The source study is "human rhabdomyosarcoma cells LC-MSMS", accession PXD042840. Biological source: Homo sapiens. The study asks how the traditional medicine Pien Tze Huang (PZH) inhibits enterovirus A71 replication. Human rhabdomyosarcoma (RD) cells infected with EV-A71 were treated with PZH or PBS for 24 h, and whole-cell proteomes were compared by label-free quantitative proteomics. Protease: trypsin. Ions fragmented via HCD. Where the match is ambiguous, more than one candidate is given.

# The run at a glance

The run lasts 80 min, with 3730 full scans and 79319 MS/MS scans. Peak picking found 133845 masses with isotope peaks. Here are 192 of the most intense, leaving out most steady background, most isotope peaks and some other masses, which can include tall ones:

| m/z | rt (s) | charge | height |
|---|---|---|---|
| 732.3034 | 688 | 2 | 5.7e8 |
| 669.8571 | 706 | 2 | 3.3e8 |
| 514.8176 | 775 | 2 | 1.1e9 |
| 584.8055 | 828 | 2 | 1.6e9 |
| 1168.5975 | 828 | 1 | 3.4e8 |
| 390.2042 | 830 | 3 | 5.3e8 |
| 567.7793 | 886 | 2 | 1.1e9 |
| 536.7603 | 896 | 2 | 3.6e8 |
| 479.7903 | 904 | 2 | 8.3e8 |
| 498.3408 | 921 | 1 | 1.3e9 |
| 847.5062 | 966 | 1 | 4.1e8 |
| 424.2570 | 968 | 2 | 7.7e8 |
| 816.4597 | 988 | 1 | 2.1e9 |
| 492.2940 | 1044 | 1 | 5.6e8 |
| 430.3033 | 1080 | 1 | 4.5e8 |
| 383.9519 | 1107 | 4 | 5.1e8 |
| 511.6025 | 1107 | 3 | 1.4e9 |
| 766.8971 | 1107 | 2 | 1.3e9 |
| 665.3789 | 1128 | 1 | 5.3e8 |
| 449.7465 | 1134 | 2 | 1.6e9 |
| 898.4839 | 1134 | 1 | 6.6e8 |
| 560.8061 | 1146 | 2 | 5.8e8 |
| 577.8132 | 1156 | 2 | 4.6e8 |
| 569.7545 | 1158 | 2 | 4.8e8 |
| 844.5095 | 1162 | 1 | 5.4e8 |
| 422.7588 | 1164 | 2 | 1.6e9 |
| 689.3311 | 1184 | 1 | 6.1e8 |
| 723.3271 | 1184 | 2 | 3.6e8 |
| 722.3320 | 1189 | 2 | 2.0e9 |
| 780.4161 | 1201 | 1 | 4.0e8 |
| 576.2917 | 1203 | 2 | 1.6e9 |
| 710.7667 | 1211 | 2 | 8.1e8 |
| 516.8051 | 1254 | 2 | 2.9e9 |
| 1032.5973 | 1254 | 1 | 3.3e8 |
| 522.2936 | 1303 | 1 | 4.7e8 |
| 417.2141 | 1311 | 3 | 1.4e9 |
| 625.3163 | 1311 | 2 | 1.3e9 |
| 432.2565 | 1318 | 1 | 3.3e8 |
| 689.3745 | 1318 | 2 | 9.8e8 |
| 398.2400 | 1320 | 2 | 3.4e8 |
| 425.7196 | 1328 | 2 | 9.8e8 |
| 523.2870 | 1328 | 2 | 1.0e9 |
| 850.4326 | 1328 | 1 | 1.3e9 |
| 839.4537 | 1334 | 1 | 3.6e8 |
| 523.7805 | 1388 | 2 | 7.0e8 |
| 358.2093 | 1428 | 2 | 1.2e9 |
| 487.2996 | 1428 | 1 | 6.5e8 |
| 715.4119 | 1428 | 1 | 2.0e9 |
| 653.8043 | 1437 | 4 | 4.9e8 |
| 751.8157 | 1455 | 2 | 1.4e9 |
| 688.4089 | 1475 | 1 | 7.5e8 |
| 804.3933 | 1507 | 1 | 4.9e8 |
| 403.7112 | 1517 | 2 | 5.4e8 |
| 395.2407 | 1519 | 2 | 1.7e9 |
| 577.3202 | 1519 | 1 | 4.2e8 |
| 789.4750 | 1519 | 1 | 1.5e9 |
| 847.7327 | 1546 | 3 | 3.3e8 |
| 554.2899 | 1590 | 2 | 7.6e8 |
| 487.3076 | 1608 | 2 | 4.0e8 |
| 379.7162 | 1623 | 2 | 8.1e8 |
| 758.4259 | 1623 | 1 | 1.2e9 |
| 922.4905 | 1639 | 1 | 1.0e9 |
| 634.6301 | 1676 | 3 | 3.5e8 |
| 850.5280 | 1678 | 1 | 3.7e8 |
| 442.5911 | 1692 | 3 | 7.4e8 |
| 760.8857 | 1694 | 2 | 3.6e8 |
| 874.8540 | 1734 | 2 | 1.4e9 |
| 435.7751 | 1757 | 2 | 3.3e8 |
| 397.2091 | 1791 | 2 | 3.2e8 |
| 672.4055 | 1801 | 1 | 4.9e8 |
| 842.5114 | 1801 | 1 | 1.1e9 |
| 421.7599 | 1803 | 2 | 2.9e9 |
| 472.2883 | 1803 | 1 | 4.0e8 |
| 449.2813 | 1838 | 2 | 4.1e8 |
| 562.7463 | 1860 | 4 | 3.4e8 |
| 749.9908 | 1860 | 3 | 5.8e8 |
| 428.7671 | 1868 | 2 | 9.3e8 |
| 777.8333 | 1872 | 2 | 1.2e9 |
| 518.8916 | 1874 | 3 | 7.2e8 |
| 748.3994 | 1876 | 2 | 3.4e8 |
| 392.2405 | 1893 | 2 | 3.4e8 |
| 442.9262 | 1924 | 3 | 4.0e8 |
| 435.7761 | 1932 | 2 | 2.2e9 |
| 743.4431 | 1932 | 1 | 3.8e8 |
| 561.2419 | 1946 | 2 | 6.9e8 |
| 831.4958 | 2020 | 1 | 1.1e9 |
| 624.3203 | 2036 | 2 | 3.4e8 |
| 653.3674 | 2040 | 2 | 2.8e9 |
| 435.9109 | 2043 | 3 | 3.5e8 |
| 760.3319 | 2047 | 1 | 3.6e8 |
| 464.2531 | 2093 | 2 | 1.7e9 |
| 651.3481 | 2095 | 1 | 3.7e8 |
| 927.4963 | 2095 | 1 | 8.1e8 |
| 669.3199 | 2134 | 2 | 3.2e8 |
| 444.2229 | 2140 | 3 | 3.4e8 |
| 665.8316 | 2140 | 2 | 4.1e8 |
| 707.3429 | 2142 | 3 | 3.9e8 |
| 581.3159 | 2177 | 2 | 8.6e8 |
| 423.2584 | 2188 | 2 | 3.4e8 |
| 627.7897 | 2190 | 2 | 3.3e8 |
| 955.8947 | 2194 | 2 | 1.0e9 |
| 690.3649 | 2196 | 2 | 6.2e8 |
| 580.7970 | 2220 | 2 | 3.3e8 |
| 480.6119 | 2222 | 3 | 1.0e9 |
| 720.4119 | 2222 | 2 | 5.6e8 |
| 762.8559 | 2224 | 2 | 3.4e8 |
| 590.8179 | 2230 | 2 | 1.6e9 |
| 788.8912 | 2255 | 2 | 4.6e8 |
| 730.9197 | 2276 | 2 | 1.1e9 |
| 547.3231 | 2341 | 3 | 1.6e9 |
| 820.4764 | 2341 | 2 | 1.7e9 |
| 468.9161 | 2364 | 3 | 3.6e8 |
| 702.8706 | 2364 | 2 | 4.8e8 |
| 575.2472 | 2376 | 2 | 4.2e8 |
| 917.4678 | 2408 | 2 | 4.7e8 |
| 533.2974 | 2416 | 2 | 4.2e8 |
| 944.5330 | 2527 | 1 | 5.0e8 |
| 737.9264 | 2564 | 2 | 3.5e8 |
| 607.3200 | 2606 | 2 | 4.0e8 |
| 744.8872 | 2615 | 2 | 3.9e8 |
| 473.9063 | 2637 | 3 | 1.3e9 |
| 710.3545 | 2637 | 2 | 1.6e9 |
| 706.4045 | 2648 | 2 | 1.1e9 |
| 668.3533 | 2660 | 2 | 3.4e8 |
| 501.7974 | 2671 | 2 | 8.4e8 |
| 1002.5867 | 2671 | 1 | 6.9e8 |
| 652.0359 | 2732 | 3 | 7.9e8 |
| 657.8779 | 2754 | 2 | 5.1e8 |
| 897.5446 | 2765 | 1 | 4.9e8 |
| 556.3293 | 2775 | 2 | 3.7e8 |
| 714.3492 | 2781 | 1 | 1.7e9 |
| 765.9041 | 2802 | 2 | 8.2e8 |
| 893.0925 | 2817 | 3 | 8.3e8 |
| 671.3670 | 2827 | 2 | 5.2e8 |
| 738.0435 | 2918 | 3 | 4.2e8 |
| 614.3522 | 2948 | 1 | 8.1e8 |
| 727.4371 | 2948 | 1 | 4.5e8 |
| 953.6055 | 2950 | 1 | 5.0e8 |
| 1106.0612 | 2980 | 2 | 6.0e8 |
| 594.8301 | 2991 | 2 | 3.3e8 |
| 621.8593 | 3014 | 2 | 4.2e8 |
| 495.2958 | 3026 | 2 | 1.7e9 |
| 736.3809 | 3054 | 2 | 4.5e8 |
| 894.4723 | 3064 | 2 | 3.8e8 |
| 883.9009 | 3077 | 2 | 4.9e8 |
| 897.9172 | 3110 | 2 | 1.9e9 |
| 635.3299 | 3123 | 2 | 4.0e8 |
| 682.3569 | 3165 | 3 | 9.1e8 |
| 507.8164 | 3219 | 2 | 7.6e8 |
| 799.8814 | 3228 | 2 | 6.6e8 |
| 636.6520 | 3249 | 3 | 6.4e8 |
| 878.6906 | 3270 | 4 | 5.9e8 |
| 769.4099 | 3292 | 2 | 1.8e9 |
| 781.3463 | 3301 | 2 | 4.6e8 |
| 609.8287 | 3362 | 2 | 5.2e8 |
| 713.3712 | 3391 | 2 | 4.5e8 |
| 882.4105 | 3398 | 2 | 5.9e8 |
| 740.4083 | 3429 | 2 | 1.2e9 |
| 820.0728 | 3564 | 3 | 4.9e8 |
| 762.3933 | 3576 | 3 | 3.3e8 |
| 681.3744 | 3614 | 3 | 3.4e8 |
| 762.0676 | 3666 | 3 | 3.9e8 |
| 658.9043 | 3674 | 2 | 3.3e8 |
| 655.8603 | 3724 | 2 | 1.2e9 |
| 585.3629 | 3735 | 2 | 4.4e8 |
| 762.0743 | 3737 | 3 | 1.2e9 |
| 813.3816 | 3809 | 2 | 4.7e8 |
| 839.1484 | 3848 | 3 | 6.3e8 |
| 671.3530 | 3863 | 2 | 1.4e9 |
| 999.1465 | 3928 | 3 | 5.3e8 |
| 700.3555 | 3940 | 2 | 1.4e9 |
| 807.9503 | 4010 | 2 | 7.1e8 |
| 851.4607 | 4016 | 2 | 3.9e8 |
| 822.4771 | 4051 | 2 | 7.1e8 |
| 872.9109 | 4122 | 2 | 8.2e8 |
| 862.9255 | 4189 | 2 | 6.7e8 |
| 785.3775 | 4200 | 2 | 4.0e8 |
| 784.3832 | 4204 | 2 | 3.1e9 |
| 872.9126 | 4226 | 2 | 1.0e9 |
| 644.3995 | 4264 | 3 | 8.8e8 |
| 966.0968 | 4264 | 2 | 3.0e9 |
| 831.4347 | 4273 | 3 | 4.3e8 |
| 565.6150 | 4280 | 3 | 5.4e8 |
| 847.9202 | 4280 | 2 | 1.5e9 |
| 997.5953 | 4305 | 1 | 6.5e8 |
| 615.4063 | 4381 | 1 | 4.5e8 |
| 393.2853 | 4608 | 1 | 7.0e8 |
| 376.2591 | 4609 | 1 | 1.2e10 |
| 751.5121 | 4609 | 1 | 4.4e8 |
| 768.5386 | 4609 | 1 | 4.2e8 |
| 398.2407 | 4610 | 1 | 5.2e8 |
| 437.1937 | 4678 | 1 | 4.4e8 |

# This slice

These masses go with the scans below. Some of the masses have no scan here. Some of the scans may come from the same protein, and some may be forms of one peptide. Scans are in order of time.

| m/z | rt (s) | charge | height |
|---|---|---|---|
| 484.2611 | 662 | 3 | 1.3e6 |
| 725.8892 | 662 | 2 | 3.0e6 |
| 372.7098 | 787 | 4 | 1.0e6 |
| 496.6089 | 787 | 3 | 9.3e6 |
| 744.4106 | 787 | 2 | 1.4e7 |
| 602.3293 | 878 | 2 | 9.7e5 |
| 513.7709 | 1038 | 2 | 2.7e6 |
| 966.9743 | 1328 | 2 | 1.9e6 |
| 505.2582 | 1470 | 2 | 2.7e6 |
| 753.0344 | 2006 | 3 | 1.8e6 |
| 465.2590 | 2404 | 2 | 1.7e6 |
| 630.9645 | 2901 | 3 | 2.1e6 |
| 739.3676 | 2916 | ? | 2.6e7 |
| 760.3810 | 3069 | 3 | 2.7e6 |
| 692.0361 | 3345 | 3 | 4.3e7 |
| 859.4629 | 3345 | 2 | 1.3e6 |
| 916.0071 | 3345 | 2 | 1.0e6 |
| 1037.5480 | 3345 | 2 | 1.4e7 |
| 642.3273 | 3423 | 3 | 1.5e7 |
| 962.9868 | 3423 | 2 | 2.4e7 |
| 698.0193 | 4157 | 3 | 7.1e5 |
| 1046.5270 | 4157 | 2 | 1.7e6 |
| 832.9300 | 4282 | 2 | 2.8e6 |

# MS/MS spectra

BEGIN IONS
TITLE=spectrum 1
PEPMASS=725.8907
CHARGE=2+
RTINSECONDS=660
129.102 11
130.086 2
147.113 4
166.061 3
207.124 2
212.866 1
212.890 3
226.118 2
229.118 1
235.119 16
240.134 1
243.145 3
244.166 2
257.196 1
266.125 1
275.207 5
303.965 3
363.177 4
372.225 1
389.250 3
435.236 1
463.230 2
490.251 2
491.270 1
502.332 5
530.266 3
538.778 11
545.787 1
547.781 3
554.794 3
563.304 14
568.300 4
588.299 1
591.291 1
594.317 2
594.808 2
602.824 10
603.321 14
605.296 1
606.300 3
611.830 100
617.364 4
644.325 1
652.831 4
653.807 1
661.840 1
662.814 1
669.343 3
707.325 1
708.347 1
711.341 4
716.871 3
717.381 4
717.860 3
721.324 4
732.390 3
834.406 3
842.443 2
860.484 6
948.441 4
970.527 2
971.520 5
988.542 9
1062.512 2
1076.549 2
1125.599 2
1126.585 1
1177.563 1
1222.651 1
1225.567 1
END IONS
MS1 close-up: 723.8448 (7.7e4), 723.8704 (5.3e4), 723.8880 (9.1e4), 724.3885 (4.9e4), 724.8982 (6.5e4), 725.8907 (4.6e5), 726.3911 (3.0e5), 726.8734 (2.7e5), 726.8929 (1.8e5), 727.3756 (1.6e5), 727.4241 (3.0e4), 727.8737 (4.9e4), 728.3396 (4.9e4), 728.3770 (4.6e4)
Plausible peptides: {"LDPHQKDDINKK": "99%"}
Fragment annotation: {"147.113": "y1", "275.207": "y2", "389.250": "y3", "502.332": "y4", "617.364": "y5", "732.390": "y6", "860.484": "y7", "988.542": "y8", "1125.599": "y9", "563.304": "y9^2", "1222.651": "y10", "611.830": "y10^2", "669.343": "y11^2", "229.118": "b2", "463.230": "b4", "591.291": "b5", "834.406": "b7", "1062.512": "b9", "652.831": "b11^2", "129.102": "y1-18", "130.086": "y1-17", "257.196": "y2-18", "372.225": "y3-17", "970.527": "y8-18", "971.520": "y8-17", "554.794": "y9-17^2", "602.824": "y10-18^2", "603.321": "y10-17^2", "644.325": "b11-17^2", "435.236": "a4", "716.871": "prec-18^2", "717.381": "prec-17^2", "207.124": "internal-PH-28", "235.119": "internal-PH", "243.145": "internal-NK", "266.125": "internal-HQ", "363.177": "internal-PHQ", "491.270": "internal-PHQK", "606.300": "internal-PHQKD", "721.324": "internal-PHQKDD"}

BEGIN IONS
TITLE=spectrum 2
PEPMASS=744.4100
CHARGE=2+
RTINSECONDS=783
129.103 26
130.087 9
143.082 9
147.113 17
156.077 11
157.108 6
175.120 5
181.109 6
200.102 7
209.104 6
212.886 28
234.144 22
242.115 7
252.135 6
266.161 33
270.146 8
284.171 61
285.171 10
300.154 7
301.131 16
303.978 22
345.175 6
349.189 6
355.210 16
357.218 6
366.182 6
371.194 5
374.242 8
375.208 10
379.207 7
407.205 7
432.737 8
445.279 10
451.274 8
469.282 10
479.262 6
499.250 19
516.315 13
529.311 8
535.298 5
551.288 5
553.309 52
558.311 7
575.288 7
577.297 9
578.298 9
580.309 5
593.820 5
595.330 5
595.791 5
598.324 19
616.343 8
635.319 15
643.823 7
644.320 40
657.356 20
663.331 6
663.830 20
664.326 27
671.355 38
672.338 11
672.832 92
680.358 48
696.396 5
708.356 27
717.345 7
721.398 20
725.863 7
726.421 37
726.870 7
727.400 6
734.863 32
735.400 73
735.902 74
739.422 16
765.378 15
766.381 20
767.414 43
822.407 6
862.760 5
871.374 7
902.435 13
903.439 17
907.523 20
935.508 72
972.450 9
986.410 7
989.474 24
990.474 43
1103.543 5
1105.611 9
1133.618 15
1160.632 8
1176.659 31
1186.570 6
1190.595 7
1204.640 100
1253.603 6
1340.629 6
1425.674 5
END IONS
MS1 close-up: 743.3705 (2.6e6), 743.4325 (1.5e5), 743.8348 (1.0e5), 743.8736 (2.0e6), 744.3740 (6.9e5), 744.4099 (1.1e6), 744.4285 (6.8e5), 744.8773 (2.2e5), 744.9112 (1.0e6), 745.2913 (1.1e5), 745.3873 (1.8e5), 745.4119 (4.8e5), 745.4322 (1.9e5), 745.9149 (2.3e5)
Plausible peptides: {"RGAPAAATAPAPTAHK": "99%"}
Fragment annotation: {"147.113": "y1", "284.171": "y2", "355.210": "y3", "553.309": "y5", "721.398": "y7", "595.330": "b7", "767.414": "b9", "432.737": "b10^2", "935.508": "b11", "1204.640": "b14", "671.355": "b15^2", "129.103": "y1-18", "130.087": "y1-17", "266.161": "y2-18", "535.298": "y5-18", "657.356": "y15-18^2", "578.298": "b7-17", "375.208": "b9-18^2", "593.820": "b14-18^2", "739.422": "a9", "735.400": "prec-18^2", "252.135": "internal-TAP-18", "270.146": "internal-TAP", "407.205": "internal-PTAH", "735.902": "prec-18^2 iso1"}

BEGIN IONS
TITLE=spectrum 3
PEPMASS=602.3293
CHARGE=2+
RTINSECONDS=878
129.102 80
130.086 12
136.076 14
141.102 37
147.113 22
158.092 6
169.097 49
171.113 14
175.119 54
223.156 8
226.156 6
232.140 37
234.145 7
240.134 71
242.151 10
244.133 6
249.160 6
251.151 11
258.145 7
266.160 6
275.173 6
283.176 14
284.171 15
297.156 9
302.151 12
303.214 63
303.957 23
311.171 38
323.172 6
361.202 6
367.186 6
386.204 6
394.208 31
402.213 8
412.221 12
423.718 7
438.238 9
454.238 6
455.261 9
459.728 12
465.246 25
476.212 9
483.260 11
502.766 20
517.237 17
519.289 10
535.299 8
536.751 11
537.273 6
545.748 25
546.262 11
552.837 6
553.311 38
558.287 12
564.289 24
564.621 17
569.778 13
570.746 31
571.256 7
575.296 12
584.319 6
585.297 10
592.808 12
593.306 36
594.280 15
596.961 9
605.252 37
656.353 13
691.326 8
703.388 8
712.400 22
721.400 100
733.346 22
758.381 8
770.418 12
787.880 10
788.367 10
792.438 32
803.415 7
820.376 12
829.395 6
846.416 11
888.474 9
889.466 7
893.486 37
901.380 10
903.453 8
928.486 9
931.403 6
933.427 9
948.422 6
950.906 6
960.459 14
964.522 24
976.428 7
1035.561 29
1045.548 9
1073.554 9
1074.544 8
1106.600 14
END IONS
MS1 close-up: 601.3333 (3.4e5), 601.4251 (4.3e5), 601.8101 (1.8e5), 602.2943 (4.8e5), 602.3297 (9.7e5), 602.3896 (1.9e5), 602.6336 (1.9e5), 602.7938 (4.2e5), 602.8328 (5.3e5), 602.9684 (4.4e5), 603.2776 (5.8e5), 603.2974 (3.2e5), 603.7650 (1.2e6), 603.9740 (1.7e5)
Relative to scan 2, the neutral mass is about 284.16 Da lighter. The peaks in common include that scan's y1, y2, y5 and y7. Shifted by that mass: that scan's b7 to 311.171 (b4 here), b9 to 483.260 (b6 here).
Plausible peptides: {"PAAATAPAPTAHK": "99%"}
Fragment annotation: {"147.113": "y1", "284.171": "y2", "553.311": "y5", "721.400": "y7", "361.202": "y7^2", "792.438": "y8", "893.486": "y9", "964.522": "y10", "1035.561": "y11", "1106.600": "y12", "169.097": "b2", "240.134": "b3", "311.171": "b4", "412.221": "b5", "483.260": "b6", "129.102": "y1-18", "130.086": "y1-17", "266.160": "y2-18", "535.299": "y5-18", "703.388": "y7-18", "394.208": "b5-18", "465.246": "b6-18", "141.102": "a2", "283.176": "a4", "455.261": "a6", "438.238": "internal-PAPTA", "575.296": "internal-PAPTAH"}

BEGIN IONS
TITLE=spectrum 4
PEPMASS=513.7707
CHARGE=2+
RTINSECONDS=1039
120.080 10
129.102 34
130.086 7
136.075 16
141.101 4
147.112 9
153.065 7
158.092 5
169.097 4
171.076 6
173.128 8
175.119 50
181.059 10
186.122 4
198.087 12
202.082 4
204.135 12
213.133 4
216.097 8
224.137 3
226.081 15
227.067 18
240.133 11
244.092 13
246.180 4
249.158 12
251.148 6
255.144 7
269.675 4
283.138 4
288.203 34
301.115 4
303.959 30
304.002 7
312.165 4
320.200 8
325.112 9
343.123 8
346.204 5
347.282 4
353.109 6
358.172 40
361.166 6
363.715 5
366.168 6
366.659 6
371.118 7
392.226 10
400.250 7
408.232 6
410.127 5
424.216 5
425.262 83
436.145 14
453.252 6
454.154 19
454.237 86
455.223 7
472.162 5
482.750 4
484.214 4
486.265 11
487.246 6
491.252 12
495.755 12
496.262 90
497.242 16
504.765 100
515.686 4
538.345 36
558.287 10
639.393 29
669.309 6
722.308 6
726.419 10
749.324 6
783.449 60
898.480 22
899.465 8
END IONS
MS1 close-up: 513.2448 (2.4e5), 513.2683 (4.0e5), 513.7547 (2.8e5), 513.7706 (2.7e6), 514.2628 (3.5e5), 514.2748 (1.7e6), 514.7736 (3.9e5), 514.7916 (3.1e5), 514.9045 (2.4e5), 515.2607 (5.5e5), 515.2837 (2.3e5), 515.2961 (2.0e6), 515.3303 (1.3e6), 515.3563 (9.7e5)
Plausible peptides: {"QDGSTIHIR": "99%"}
Fragment annotation: {"175.119": "y1", "288.203": "y2", "425.262": "y3", "538.345": "y4", "269.675": "y4^2", "639.393": "y5", "320.200": "y5^2", "726.419": "y6", "363.715": "y6^2", "783.449": "y7", "392.226": "y7^2", "898.480": "y8", "244.092": "b2", "301.115": "b3", "158.092": "y1-17", "408.232": "y3-17", "226.081": "b2-18", "227.067": "b2-17", "371.118": "b4-17", "472.162": "b5-17", "722.308": "b7-17", "361.166": "b7-18^2", "216.097": "a2", "504.765": "prec-18^2", "251.148": "internal-IH"}

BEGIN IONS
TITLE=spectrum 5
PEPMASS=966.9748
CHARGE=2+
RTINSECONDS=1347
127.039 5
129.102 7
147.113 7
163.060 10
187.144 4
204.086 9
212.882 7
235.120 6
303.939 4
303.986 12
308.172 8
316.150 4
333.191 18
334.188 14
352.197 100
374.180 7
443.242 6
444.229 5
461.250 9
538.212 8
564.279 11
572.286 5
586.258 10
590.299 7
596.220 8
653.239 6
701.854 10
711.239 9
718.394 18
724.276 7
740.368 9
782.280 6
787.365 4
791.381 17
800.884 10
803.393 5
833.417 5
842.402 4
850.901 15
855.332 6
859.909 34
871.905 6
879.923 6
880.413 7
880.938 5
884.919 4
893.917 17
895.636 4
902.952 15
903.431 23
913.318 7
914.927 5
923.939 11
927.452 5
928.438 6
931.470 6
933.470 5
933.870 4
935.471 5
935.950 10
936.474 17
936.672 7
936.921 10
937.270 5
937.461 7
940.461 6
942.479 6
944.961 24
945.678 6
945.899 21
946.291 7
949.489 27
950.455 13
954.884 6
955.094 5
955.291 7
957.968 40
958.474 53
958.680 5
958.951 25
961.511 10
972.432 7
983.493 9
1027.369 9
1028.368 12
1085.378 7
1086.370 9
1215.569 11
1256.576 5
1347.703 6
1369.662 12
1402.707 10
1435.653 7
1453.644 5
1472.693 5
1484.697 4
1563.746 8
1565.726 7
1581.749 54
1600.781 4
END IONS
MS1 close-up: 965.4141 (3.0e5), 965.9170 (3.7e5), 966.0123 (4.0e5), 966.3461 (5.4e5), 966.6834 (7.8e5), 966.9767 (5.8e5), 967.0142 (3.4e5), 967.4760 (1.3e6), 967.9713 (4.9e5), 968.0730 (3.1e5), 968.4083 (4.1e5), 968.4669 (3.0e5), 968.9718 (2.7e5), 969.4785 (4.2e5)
Plausible peptides: {"TLHPDLGTDKDKEQWK with a sodium ion in place of a proton (+21.982 Da) (unlocalised)": "90%"}
Fragment annotation: {"147.113": "y1", "333.191": "y2", "461.250": "y3", "590.299": "y4", "718.394": "y5", "833.417": "y6", "961.511": "y7", "1256.576": "y10", "1369.662": "y11", "1484.697": "y12", "1581.749": "y13", "791.381": "y13^2", "859.909": "y14^2", "352.197": "b3", "564.279": "b5", "972.432": "b9", "1215.569": "b11", "1472.693": "b13", "1600.781": "b14", "800.884": "b14^2", "893.917": "b15^2", "129.102": "y1-18", "443.242": "y3-18", "444.229": "y3-17", "572.286": "y4-18", "1563.746": "y13-18", "850.901": "y14-18^2", "334.188": "b3-18", "884.919": "b15-18^2", "187.144": "a2", "957.968": "prec-18^2", "958.474": "prec-17^2", "235.120": "internal-HP"}

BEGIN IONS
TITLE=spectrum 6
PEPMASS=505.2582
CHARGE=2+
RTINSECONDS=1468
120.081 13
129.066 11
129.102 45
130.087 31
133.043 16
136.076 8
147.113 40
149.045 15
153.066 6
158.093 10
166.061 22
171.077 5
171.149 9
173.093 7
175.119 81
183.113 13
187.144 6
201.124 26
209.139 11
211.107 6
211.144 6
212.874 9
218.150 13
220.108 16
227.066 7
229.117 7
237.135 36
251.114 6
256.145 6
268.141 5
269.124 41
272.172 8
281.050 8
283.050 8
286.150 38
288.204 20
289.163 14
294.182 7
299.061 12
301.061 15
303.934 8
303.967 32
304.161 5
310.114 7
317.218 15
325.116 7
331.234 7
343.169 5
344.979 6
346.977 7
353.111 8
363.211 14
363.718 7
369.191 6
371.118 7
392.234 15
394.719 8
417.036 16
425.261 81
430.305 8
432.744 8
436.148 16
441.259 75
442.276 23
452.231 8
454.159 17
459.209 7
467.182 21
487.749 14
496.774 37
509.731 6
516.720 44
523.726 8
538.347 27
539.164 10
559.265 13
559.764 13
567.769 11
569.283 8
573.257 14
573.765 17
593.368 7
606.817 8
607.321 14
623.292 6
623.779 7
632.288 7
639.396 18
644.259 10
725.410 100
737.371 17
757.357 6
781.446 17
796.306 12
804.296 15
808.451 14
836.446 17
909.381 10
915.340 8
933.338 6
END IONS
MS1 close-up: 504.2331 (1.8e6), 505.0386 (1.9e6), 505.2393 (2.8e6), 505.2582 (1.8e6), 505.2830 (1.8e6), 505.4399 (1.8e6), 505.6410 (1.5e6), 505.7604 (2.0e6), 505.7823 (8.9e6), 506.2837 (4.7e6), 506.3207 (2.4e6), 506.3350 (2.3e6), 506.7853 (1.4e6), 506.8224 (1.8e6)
Relative to scan 4, this peptide measures about 17.03 Da lighter. Shared peaks include scan 4's y1, y2, y3, y4, y5, y6^2 and y7^2. Shifted by that mass: that scan's b2 to 227.066.
Plausible peptides: {"(pyro)-QDGSTIHIR": "99%"}
Fragment annotation: {"175.119": "y1", "288.204": "y2", "425.261": "y3", "538.347": "y4", "639.396": "y5", "363.718": "y6^2", "392.234": "y7^2", "227.066": "b2", "371.118": "b4", "158.093": "y1-17", "353.111": "b4-18", "454.159": "b5-18"}

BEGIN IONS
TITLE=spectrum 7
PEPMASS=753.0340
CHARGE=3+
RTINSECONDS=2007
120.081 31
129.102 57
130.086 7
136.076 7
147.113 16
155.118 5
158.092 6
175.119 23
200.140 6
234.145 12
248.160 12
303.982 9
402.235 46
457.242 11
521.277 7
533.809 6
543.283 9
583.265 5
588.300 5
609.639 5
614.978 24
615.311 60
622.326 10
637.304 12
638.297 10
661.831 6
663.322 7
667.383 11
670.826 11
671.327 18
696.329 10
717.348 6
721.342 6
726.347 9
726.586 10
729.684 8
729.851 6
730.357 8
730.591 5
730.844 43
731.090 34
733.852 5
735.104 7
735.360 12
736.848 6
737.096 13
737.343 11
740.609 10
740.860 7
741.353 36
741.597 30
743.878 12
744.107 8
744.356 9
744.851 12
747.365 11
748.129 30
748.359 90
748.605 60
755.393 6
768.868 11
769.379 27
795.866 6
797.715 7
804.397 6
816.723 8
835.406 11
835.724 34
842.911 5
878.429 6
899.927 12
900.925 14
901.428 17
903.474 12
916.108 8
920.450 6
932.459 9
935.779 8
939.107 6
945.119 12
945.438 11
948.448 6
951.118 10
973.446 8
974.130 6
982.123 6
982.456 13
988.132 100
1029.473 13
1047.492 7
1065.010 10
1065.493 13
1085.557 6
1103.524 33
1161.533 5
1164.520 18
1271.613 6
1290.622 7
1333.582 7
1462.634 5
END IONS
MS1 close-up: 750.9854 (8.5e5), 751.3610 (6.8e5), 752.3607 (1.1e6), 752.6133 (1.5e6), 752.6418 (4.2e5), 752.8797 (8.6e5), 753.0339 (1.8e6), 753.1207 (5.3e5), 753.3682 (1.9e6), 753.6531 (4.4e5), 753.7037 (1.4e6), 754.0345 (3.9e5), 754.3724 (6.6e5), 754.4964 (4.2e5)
Plausible peptides: {"KAAGEPIKEGDNDYFTC(cam)ITK": "99%"}
Fragment annotation: {"147.113": "y1", "248.160": "y2", "521.277": "y4", "622.326": "y5", "769.379": "y6", "932.459": "y7", "1047.492": "y8", "1161.533": "y9", "1333.582": "y11", "1462.634": "y12", "795.866": "y13^2", "900.925": "y15^2", "1029.473": "y18^2", "1065.010": "y19^2", "200.140": "b2", "457.242": "b5", "667.383": "b7", "663.322": "b13^2", "744.851": "b14^2", "129.102": "y1-18", "130.086": "y1-17", "747.365": "prec-17^3", "120.081": "F immonium", "136.076": "Y immonium", "901.428": "y15^2 iso1"}

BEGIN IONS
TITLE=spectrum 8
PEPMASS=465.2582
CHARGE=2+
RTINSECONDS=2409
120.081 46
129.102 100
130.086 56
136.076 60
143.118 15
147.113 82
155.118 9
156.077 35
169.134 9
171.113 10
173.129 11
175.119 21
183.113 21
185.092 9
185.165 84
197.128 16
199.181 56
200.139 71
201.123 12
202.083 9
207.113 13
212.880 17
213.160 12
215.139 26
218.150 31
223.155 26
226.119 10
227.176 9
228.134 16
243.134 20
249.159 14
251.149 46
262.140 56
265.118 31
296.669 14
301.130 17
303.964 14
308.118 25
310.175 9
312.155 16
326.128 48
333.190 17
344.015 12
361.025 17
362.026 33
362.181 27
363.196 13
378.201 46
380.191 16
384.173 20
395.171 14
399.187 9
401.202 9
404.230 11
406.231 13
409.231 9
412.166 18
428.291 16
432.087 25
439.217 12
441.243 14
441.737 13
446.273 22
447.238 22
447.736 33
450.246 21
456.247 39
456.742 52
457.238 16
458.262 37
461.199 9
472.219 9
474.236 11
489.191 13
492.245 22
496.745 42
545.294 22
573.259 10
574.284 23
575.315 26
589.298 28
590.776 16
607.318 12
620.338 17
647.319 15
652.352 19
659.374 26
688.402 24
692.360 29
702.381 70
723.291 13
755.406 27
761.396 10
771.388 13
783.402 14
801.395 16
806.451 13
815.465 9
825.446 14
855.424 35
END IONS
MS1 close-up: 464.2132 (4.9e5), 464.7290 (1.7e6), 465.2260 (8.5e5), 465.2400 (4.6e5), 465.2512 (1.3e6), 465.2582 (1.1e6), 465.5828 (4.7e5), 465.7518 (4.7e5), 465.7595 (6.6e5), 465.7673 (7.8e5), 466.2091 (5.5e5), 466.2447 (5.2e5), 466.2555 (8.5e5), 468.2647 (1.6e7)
Plausible peptides: {"NLLEKYK with a sodium ion in place of a proton (+21.982 Da); the site is not settled": "90%"}
Fragment annotation: {"147.113": "y1", "310.175": "y2", "589.298": "y4", "702.381": "y5", "815.465": "y6", "228.134": "b2", "492.245": "b4", "620.338": "b5", "783.402": "b6", "129.102": "y1-18", "130.086": "y1-17", "474.236": "b4-18", "200.139": "a2", "755.406": "a6", "456.742": "prec-17^2", "378.201": "internal-LLE(na)", "136.076": "Y immonium"}

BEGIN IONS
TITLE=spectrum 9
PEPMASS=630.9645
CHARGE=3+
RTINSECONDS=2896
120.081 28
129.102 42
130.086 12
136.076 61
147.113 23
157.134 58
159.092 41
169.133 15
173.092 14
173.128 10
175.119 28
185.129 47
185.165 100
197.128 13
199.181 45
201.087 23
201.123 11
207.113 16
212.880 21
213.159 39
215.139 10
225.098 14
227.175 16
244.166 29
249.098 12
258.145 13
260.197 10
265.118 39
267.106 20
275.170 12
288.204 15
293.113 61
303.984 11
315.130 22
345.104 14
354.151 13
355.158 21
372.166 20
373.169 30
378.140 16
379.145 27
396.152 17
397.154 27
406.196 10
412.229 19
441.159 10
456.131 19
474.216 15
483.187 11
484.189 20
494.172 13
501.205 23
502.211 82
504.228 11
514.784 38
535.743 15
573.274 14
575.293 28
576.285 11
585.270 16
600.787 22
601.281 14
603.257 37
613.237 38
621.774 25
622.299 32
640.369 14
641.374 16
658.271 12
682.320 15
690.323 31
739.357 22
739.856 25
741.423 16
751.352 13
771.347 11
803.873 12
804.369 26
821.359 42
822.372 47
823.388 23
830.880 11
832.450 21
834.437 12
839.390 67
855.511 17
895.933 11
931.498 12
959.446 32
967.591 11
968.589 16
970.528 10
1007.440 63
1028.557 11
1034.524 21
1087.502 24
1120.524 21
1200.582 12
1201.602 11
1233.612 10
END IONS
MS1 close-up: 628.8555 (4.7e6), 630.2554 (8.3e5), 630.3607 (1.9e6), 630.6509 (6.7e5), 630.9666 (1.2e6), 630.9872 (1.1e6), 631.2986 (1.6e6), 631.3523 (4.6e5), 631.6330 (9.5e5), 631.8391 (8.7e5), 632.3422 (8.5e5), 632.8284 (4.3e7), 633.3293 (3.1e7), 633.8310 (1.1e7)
Plausible peptides: {"IAEN(deam)NDLLWMDYHQK": "50%", "IAENN(deam)DLLWMDYHQK": "45%"}
Fragment annotation for the leading candidate: {"147.113": "y1", "275.170": "y2", "412.229": "y3", "575.293": "y4", "690.323": "y5", "821.359": "y6", "1007.440": "y7", "504.228": "y7^2", "1120.524": "y8", "1233.612": "y9", "185.129": "b2", "658.271": "b6", "771.347": "b7", "129.102": "y1-18", "130.086": "y1-17", "258.145": "y2-17", "157.134": "a2", "345.104": "internal-N(deam)ND", "136.076": "Y immonium", "159.092": "W immonium"}

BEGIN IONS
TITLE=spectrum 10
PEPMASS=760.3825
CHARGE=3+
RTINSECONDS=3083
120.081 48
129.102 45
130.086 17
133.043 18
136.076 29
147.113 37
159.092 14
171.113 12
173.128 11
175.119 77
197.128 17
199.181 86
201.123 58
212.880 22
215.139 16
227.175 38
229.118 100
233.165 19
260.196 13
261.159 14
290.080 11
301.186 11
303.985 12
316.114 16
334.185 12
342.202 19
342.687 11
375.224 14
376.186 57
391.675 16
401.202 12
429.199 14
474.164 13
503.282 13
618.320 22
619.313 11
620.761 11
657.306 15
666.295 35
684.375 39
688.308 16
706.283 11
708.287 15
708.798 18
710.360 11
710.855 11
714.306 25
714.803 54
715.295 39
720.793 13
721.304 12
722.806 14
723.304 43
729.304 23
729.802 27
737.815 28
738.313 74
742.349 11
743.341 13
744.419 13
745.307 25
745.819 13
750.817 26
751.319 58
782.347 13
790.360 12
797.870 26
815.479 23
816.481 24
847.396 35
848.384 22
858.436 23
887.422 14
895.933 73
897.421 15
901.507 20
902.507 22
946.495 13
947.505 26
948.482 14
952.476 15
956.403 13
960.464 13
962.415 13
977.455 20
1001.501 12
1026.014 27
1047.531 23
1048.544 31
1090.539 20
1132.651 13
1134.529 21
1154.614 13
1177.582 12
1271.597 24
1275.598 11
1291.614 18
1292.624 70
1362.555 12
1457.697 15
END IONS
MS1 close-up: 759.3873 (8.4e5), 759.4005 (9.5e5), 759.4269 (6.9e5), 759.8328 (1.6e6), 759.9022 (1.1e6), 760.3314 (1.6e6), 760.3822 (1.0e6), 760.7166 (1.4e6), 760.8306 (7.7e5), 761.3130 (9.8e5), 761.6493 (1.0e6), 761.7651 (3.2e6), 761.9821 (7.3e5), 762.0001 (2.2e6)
Plausible peptides: {"VEFLPVHWHSSLGGDATGVDR": "99%"}
Fragment annotation: {"175.119": "y1", "618.320": "y6", "790.360": "y8", "847.396": "y9", "960.464": "y10", "1134.529": "y12", "1271.597": "y13", "797.870": "y15^2", "895.933": "y17^2", "952.476": "y18^2", "1026.014": "y19^2", "1090.539": "y20^2", "229.118": "b2", "376.186": "b3", "887.422": "y17-17^2", "201.123": "a2", "334.185": "internal-PVH", "120.081": "F immonium", "159.092": "W immonium"}
Probably co-isolated: IIDETMAQLQDLK (2+, m/z 759.40): y1 147.113, b2 227.175, y2 260.196, b3 342.202, y3 375.224, y4 503.282, y11 1291.614

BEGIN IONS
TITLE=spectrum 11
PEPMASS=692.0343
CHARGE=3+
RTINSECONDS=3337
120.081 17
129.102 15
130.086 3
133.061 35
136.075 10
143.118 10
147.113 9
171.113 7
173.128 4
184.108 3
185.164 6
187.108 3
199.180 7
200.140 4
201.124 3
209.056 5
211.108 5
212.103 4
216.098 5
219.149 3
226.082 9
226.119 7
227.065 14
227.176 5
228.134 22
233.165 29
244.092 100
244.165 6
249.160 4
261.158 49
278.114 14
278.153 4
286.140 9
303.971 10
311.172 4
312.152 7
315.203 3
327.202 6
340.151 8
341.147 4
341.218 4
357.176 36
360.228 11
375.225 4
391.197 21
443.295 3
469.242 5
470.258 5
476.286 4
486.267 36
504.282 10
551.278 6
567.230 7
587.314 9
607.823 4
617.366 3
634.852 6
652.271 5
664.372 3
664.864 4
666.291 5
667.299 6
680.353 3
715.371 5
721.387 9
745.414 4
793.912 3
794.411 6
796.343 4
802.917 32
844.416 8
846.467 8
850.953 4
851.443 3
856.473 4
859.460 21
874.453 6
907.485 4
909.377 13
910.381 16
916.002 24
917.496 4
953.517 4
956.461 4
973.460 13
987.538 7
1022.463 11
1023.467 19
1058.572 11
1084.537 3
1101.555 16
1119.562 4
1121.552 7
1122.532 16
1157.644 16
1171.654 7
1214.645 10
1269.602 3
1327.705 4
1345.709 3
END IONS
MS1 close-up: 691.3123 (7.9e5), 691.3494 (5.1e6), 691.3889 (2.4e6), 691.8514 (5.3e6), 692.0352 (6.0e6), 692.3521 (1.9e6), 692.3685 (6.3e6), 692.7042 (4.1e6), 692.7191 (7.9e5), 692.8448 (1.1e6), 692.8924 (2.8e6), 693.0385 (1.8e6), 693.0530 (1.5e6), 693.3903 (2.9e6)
Plausible peptides: {"DQLIYNLLKEEQTPQNK": "99%"}
Fragment annotation: {"147.113": "y1", "261.158": "y2", "486.267": "y4", "587.314": "y5", "715.371": "y6", "844.416": "y7", "973.460": "y8", "1101.555": "y9", "551.278": "y9^2", "1214.645": "y10", "607.823": "y10^2", "664.372": "y11^2", "721.387": "y12^2", "802.917": "y13^2", "859.460": "y14^2", "916.002": "y15^2", "244.092": "b2", "357.176": "b3", "470.258": "b4", "680.353": "b11^2", "129.102": "y1-18", "130.086": "y1-17", "469.242": "y4-17", "1084.537": "y9-17", "793.912": "y13-18^2", "794.411": "y13-17^2", "850.953": "y14-17^2", "226.082": "b2-18", "227.065": "b2-17", "340.151": "b3-17", "216.098": "a2", "199.180": "internal-LI-28", "226.119": "internal-PQ", "227.176": "internal-LI", "278.114": "internal-YN", "341.218": "internal-NLL", "391.197": "internal-IYN", "504.282": "internal-LIYN", "136.075": "Y immonium"}
Probably co-isolated: VQVALEELQDLK (2+, m/z 692.89): b2 228.134, b3 327.202, y3 375.225, y6 745.414, y7 874.453, y8 987.538, y9 1058.572, y10 1157.644

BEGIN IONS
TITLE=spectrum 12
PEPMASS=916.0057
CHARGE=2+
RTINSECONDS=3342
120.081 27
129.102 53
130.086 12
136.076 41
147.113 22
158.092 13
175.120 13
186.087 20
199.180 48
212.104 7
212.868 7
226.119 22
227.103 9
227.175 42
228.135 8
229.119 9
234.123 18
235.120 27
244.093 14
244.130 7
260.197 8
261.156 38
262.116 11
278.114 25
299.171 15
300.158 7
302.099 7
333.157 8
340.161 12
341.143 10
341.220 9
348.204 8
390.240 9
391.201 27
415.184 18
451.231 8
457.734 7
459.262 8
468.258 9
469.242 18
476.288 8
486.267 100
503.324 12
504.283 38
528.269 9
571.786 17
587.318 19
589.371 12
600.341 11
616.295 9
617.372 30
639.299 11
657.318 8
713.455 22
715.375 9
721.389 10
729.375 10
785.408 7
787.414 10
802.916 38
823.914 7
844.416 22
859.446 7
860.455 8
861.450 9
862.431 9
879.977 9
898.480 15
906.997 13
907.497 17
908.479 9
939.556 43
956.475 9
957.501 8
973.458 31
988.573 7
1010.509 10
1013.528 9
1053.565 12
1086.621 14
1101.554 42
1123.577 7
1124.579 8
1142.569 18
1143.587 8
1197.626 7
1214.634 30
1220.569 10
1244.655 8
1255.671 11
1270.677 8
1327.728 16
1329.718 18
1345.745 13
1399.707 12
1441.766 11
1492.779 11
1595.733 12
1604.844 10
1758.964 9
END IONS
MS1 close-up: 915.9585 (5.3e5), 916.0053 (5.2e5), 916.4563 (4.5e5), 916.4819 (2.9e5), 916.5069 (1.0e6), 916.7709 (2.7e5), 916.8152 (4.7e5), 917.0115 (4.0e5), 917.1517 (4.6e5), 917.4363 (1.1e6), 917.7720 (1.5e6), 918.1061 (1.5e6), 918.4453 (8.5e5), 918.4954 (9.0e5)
Compared with scan 11, the neutral mass is about 243.08 Da lighter. The two peak together, so the shorter may have broken off the longer in the ion source. The peaks in common include that scan's y5, y6, y7, y8, y9, y10, y12^2 and y13^2. Shifted by that mass: that scan's b4 to 227.175 (b2 here).
Plausible peptides: {"LIYNLLKEEQTPQNK": "99%"}
Fragment annotation: {"147.113": "y1", "261.156": "y2", "486.267": "y4", "587.318": "y5", "715.375": "y6", "844.416": "y7", "973.458": "y8", "1101.554": "y9", "1214.634": "y10", "1327.728": "y11", "1441.766": "y12", "721.389": "y12^2", "1604.844": "y13", "802.916": "y13^2", "227.175": "b2", "390.240": "b3", "504.283": "b4", "617.372": "b5", "1345.745": "b11", "129.102": "y1-18", "130.086": "y1-17", "244.130": "y2-17", "468.258": "y4-18", "469.242": "y4-17", "600.341": "b5-17", "199.180": "a2", "476.288": "a4", "589.371": "a5", "906.997": "prec-18^2", "907.497": "prec-17^2", "226.119": "internal-PQ", "228.135": "internal-NL", "278.114": "internal-YN", "340.161": "internal-PQN", "341.220": "internal-NLL", "391.201": "internal-IYN", "136.076": "Y immonium"}

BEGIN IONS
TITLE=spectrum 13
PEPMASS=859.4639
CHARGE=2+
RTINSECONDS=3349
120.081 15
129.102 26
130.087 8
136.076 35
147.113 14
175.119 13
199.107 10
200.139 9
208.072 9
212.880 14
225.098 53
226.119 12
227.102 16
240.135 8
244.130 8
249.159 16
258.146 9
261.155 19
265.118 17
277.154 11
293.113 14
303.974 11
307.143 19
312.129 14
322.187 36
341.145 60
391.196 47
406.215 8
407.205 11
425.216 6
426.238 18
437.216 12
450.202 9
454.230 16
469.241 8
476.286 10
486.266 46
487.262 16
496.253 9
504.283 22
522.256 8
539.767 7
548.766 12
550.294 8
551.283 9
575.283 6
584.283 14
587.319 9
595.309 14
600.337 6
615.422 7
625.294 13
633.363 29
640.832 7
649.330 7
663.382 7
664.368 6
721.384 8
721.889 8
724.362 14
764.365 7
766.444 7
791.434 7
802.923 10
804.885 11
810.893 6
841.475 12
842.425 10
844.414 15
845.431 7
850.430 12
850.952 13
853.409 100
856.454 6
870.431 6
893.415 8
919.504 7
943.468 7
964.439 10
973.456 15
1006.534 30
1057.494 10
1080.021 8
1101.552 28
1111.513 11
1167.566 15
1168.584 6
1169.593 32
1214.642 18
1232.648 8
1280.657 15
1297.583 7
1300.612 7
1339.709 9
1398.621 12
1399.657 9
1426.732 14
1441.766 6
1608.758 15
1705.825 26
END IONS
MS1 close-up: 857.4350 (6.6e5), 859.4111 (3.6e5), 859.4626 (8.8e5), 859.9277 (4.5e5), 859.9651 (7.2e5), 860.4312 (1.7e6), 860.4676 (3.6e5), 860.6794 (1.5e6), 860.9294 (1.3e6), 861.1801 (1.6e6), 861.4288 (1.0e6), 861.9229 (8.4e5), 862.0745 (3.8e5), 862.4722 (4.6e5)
Against scan 12, this peptide measures about 113.08 Da lighter. The two peak together, so the shorter may have broken off the longer in the ion source. The peaks in common include that scan's y5, y7, y8, y9, y10, y12, y12^2 and y13^2. Moved by the same mass: that scan's b3 to 277.154 (b2 here), b4 to 391.196 (b3 here), b5 to 504.283 (b4 here), b11 to 1232.648 (b10 here).
Plausible peptides: {"IYNLLKEEQTPQNK": "99%"}
Fragment annotation: {"147.113": "y1", "261.155": "y2", "486.266": "y4", "587.319": "y5", "844.414": "y7", "973.456": "y8", "1101.552": "y9", "551.283": "y9^2", "1214.642": "y10", "664.368": "y11^2", "1441.766": "y12", "721.384": "y12^2", "802.923": "y13^2", "277.154": "b2", "391.196": "b3", "504.283": "b4", "1232.648": "b10", "129.102": "y1-18", "130.087": "y1-17", "244.130": "y2-17", "469.241": "y4-17", "487.262": "b4-17", "600.337": "b5-17", "249.159": "a2", "476.286": "a4", "850.952": "prec-17^2", "136.076": "Y immonium", "721.889": "y12^2 iso1"}

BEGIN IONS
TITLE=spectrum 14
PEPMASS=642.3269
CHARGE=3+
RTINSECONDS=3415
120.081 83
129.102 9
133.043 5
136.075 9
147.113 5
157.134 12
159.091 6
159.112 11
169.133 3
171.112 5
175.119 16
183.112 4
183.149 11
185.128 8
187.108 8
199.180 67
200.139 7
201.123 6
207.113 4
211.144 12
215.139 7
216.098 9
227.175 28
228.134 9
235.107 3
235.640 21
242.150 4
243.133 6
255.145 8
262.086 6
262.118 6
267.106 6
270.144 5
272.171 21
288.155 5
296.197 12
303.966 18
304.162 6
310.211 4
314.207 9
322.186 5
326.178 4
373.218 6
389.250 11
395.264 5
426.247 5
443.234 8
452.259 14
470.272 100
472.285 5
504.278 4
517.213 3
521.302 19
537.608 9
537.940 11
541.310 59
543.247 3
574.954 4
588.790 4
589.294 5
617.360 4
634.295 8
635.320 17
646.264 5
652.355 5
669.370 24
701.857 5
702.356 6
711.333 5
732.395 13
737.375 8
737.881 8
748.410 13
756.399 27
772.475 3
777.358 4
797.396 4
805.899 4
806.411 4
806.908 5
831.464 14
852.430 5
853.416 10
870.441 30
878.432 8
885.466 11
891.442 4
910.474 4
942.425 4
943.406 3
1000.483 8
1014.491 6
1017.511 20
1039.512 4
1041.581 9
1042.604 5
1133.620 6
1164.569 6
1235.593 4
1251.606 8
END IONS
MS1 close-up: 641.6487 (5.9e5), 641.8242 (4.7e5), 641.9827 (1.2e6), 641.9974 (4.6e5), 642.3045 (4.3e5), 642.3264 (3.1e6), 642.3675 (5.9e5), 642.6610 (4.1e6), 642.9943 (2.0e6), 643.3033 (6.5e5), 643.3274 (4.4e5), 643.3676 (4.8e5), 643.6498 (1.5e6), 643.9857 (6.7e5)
Plausible peptides: {"ALEHAFQLEHIMDLTR as its M+1 isotope": "85%"}
Fragment annotation: {"175.119": "y1", "389.250": "y3", "504.278": "y4", "635.320": "y5", "748.410": "y6", "885.466": "y7", "443.234": "y7^2", "1014.491": "y8", "701.857": "y11^2", "737.375": "y12^2", "805.899": "y13^2", "537.608": "y13^3", "870.441": "y14^2", "185.128": "b2", "797.396": "b7", "910.474": "b8", "1039.512": "b9", "588.790": "b10^2", "702.356": "b12-17^2", "157.134": "a2", "120.081": "F immonium", "537.940": "y13^3 iso1", "589.294": "b10^2 iso1", "737.881": "y12^2 iso1"}

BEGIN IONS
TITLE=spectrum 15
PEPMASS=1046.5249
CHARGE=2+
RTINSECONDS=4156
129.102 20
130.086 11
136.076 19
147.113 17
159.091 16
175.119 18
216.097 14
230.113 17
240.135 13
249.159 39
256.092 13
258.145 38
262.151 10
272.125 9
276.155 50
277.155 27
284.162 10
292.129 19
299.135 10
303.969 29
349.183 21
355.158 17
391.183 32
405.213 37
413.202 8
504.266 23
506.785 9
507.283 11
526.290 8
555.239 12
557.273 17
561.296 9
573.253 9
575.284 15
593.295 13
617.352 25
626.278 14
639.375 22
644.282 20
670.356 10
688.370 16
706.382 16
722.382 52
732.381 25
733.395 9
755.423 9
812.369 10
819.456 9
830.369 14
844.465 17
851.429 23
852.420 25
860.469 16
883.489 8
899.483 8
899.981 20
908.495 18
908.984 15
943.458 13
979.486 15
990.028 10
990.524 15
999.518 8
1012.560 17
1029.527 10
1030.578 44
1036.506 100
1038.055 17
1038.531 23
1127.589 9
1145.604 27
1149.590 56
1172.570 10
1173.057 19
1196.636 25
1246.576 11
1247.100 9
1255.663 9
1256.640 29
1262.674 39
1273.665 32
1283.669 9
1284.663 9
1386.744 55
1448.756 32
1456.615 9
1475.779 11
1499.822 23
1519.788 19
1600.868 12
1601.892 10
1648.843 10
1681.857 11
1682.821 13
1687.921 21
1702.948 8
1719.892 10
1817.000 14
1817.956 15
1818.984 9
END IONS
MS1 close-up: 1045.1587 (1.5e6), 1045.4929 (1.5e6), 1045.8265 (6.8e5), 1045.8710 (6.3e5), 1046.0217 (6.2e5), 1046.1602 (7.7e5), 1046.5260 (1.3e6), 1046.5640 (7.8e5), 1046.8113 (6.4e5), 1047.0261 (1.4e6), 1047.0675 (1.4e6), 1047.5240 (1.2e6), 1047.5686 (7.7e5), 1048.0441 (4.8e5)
Plausible peptides: {"DASVAEAWLLGQEPYLSSR": "99%"}
Fragment annotation: {"175.119": "y1", "262.151": "y2", "349.183": "y3", "722.382": "y6", "851.429": "y7", "979.486": "y8", "1036.506": "y9", "1149.590": "y10", "1262.674": "y11", "1448.756": "y12", "1519.788": "y13", "1648.843": "y14", "573.253": "b6", "830.369": "b8", "943.458": "b9", "256.092": "b3-18", "355.158": "b4-18", "555.239": "b6-18", "626.278": "b7-18", "1038.531": "b10-18", "240.135": "internal-ASV-18", "258.145": "internal-ASV", "272.125": "internal-AEA", "136.076": "Y immonium", "159.091": "W immonium"}
Probably co-isolated: LYQSTLLQDGLKDLLDEK (2+, m/z 1046.57): y1 147.113, y2 276.155, b2 277.155, y3 391.183, b3 405.213, y4 504.266, b5 593.295, y5 617.352, b6 706.382, y6 732.381, y7 860.469, y9 1030.578, y10 1145.604, y11 1273.665, y12 1386.744, b13 1475.779, y15 1687.921

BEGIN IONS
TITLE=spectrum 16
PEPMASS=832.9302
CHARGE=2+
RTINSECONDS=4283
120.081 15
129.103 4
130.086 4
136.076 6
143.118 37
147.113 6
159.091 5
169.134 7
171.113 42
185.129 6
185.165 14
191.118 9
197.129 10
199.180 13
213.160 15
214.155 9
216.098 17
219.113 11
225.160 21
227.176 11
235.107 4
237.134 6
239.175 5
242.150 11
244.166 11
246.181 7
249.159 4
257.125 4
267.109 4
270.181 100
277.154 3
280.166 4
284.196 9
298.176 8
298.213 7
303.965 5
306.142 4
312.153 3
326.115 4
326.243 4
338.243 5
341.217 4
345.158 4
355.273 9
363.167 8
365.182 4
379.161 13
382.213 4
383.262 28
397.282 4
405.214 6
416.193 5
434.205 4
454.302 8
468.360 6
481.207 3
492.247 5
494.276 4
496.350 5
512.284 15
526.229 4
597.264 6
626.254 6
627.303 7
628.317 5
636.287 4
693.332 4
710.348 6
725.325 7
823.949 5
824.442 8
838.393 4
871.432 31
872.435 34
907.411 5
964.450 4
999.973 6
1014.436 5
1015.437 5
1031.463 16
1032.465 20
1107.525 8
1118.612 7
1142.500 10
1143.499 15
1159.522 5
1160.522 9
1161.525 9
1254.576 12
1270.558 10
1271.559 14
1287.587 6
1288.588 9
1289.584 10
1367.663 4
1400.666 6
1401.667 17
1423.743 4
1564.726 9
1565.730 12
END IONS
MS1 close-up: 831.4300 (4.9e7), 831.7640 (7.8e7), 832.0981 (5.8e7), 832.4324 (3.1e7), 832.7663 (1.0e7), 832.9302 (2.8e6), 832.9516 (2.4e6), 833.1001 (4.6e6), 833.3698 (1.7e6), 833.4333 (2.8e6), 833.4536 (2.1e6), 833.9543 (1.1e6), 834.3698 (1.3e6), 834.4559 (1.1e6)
Plausible peptides: {"PVTIFSLATNEMWR": "35%"}
Fragment annotation: {"492.247": "y3", "907.411": "y7", "1107.525": "y9", "1254.576": "y10", "1367.663": "y11", "197.129": "b2", "298.176": "b3", "280.166": "b3-18", "169.134": "a2", "270.181": "a3", "120.081": "F immonium", "159.091": "W immonium"}

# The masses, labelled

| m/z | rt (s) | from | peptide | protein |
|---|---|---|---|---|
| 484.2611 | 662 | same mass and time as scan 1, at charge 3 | LDPHQKDDINKK | DNAJC2 |
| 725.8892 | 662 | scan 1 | LDPHQKDDINKK | DNAJC2 |
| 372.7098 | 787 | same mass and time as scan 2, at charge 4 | RGAPAAATAPAPTAHK | H1-10 |
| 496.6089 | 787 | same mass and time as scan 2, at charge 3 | RGAPAAATAPAPTAHK | H1-10 |
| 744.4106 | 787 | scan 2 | RGAPAAATAPAPTAHK | H1-10 |
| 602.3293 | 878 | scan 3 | PAAATAPAPTAHK | H1-10 |
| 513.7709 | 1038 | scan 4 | QDGSTIHIR | MRPL55 |
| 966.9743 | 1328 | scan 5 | TLHPDLGTDKDKEQWK, carrying a sodium ion in place of a proton (+21.982 Da) at an undetermined site | LDHA |
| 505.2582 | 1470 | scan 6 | (pyro)-QDGSTIHIR | MRPL55 |
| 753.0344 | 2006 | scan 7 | KAAGEPIKEGDNDYFTC(cam)ITK | DNAJC2 |
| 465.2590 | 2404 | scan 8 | NLLEKYK and a sodium ion in place of a proton (+21.982 Da), position not fixed by the fragments | POP1 |
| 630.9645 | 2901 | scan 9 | IAEN(deam)NDLLWMDYHQK (site uncertain) | BIN1 |
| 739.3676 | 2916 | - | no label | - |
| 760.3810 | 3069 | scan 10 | VEFLPVHWHSSLGGDATGVDR | SEC23IP |
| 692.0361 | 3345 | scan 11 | DQLIYNLLKEEQTPQNK | LDHA |
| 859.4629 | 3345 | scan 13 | IYNLLKEEQTPQNK | LDHA |
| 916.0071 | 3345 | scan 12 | LIYNLLKEEQTPQNK | LDHA |
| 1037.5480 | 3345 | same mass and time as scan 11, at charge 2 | DQLIYNLLKEEQTPQNK | LDHA |
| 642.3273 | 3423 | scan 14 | ALEHAFQLEHIMDLTR as its M+1 isotope | DYNC1H1 |
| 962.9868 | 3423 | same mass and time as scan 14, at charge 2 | ALEHAFQLEHIMDLTR as its M+1 isotope | DYNC1H1 |
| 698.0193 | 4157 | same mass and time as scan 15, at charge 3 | DASVAEAWLLGQEPYLSSR | SPTBN1 |
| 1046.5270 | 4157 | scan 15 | DASVAEAWLLGQEPYLSSR | SPTBN1 |
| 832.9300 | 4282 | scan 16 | PVTIFSLATNEMWR (only a guess) | SSBP1, if the peptide is right |

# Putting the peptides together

- Scans 1 and 7: 2 peptides of DnaJ homolog subfamily C member 2 (DNAJC2, Q99543). These scans cover residues 124-143 and 509-520 of its 621 residues.
- Scans 2 and 3: 2 peptides of Histone H1.10 (H1-10, Q92522). These scans cover residues 128-143 of its 213 residues.
- Scans 5, 11, 12 and 13: 4 peptides of L-lactate dehydrogenase A chain (LDHA, P00338). These scans cover residues 6-22 and 213-228 of its 332 residues.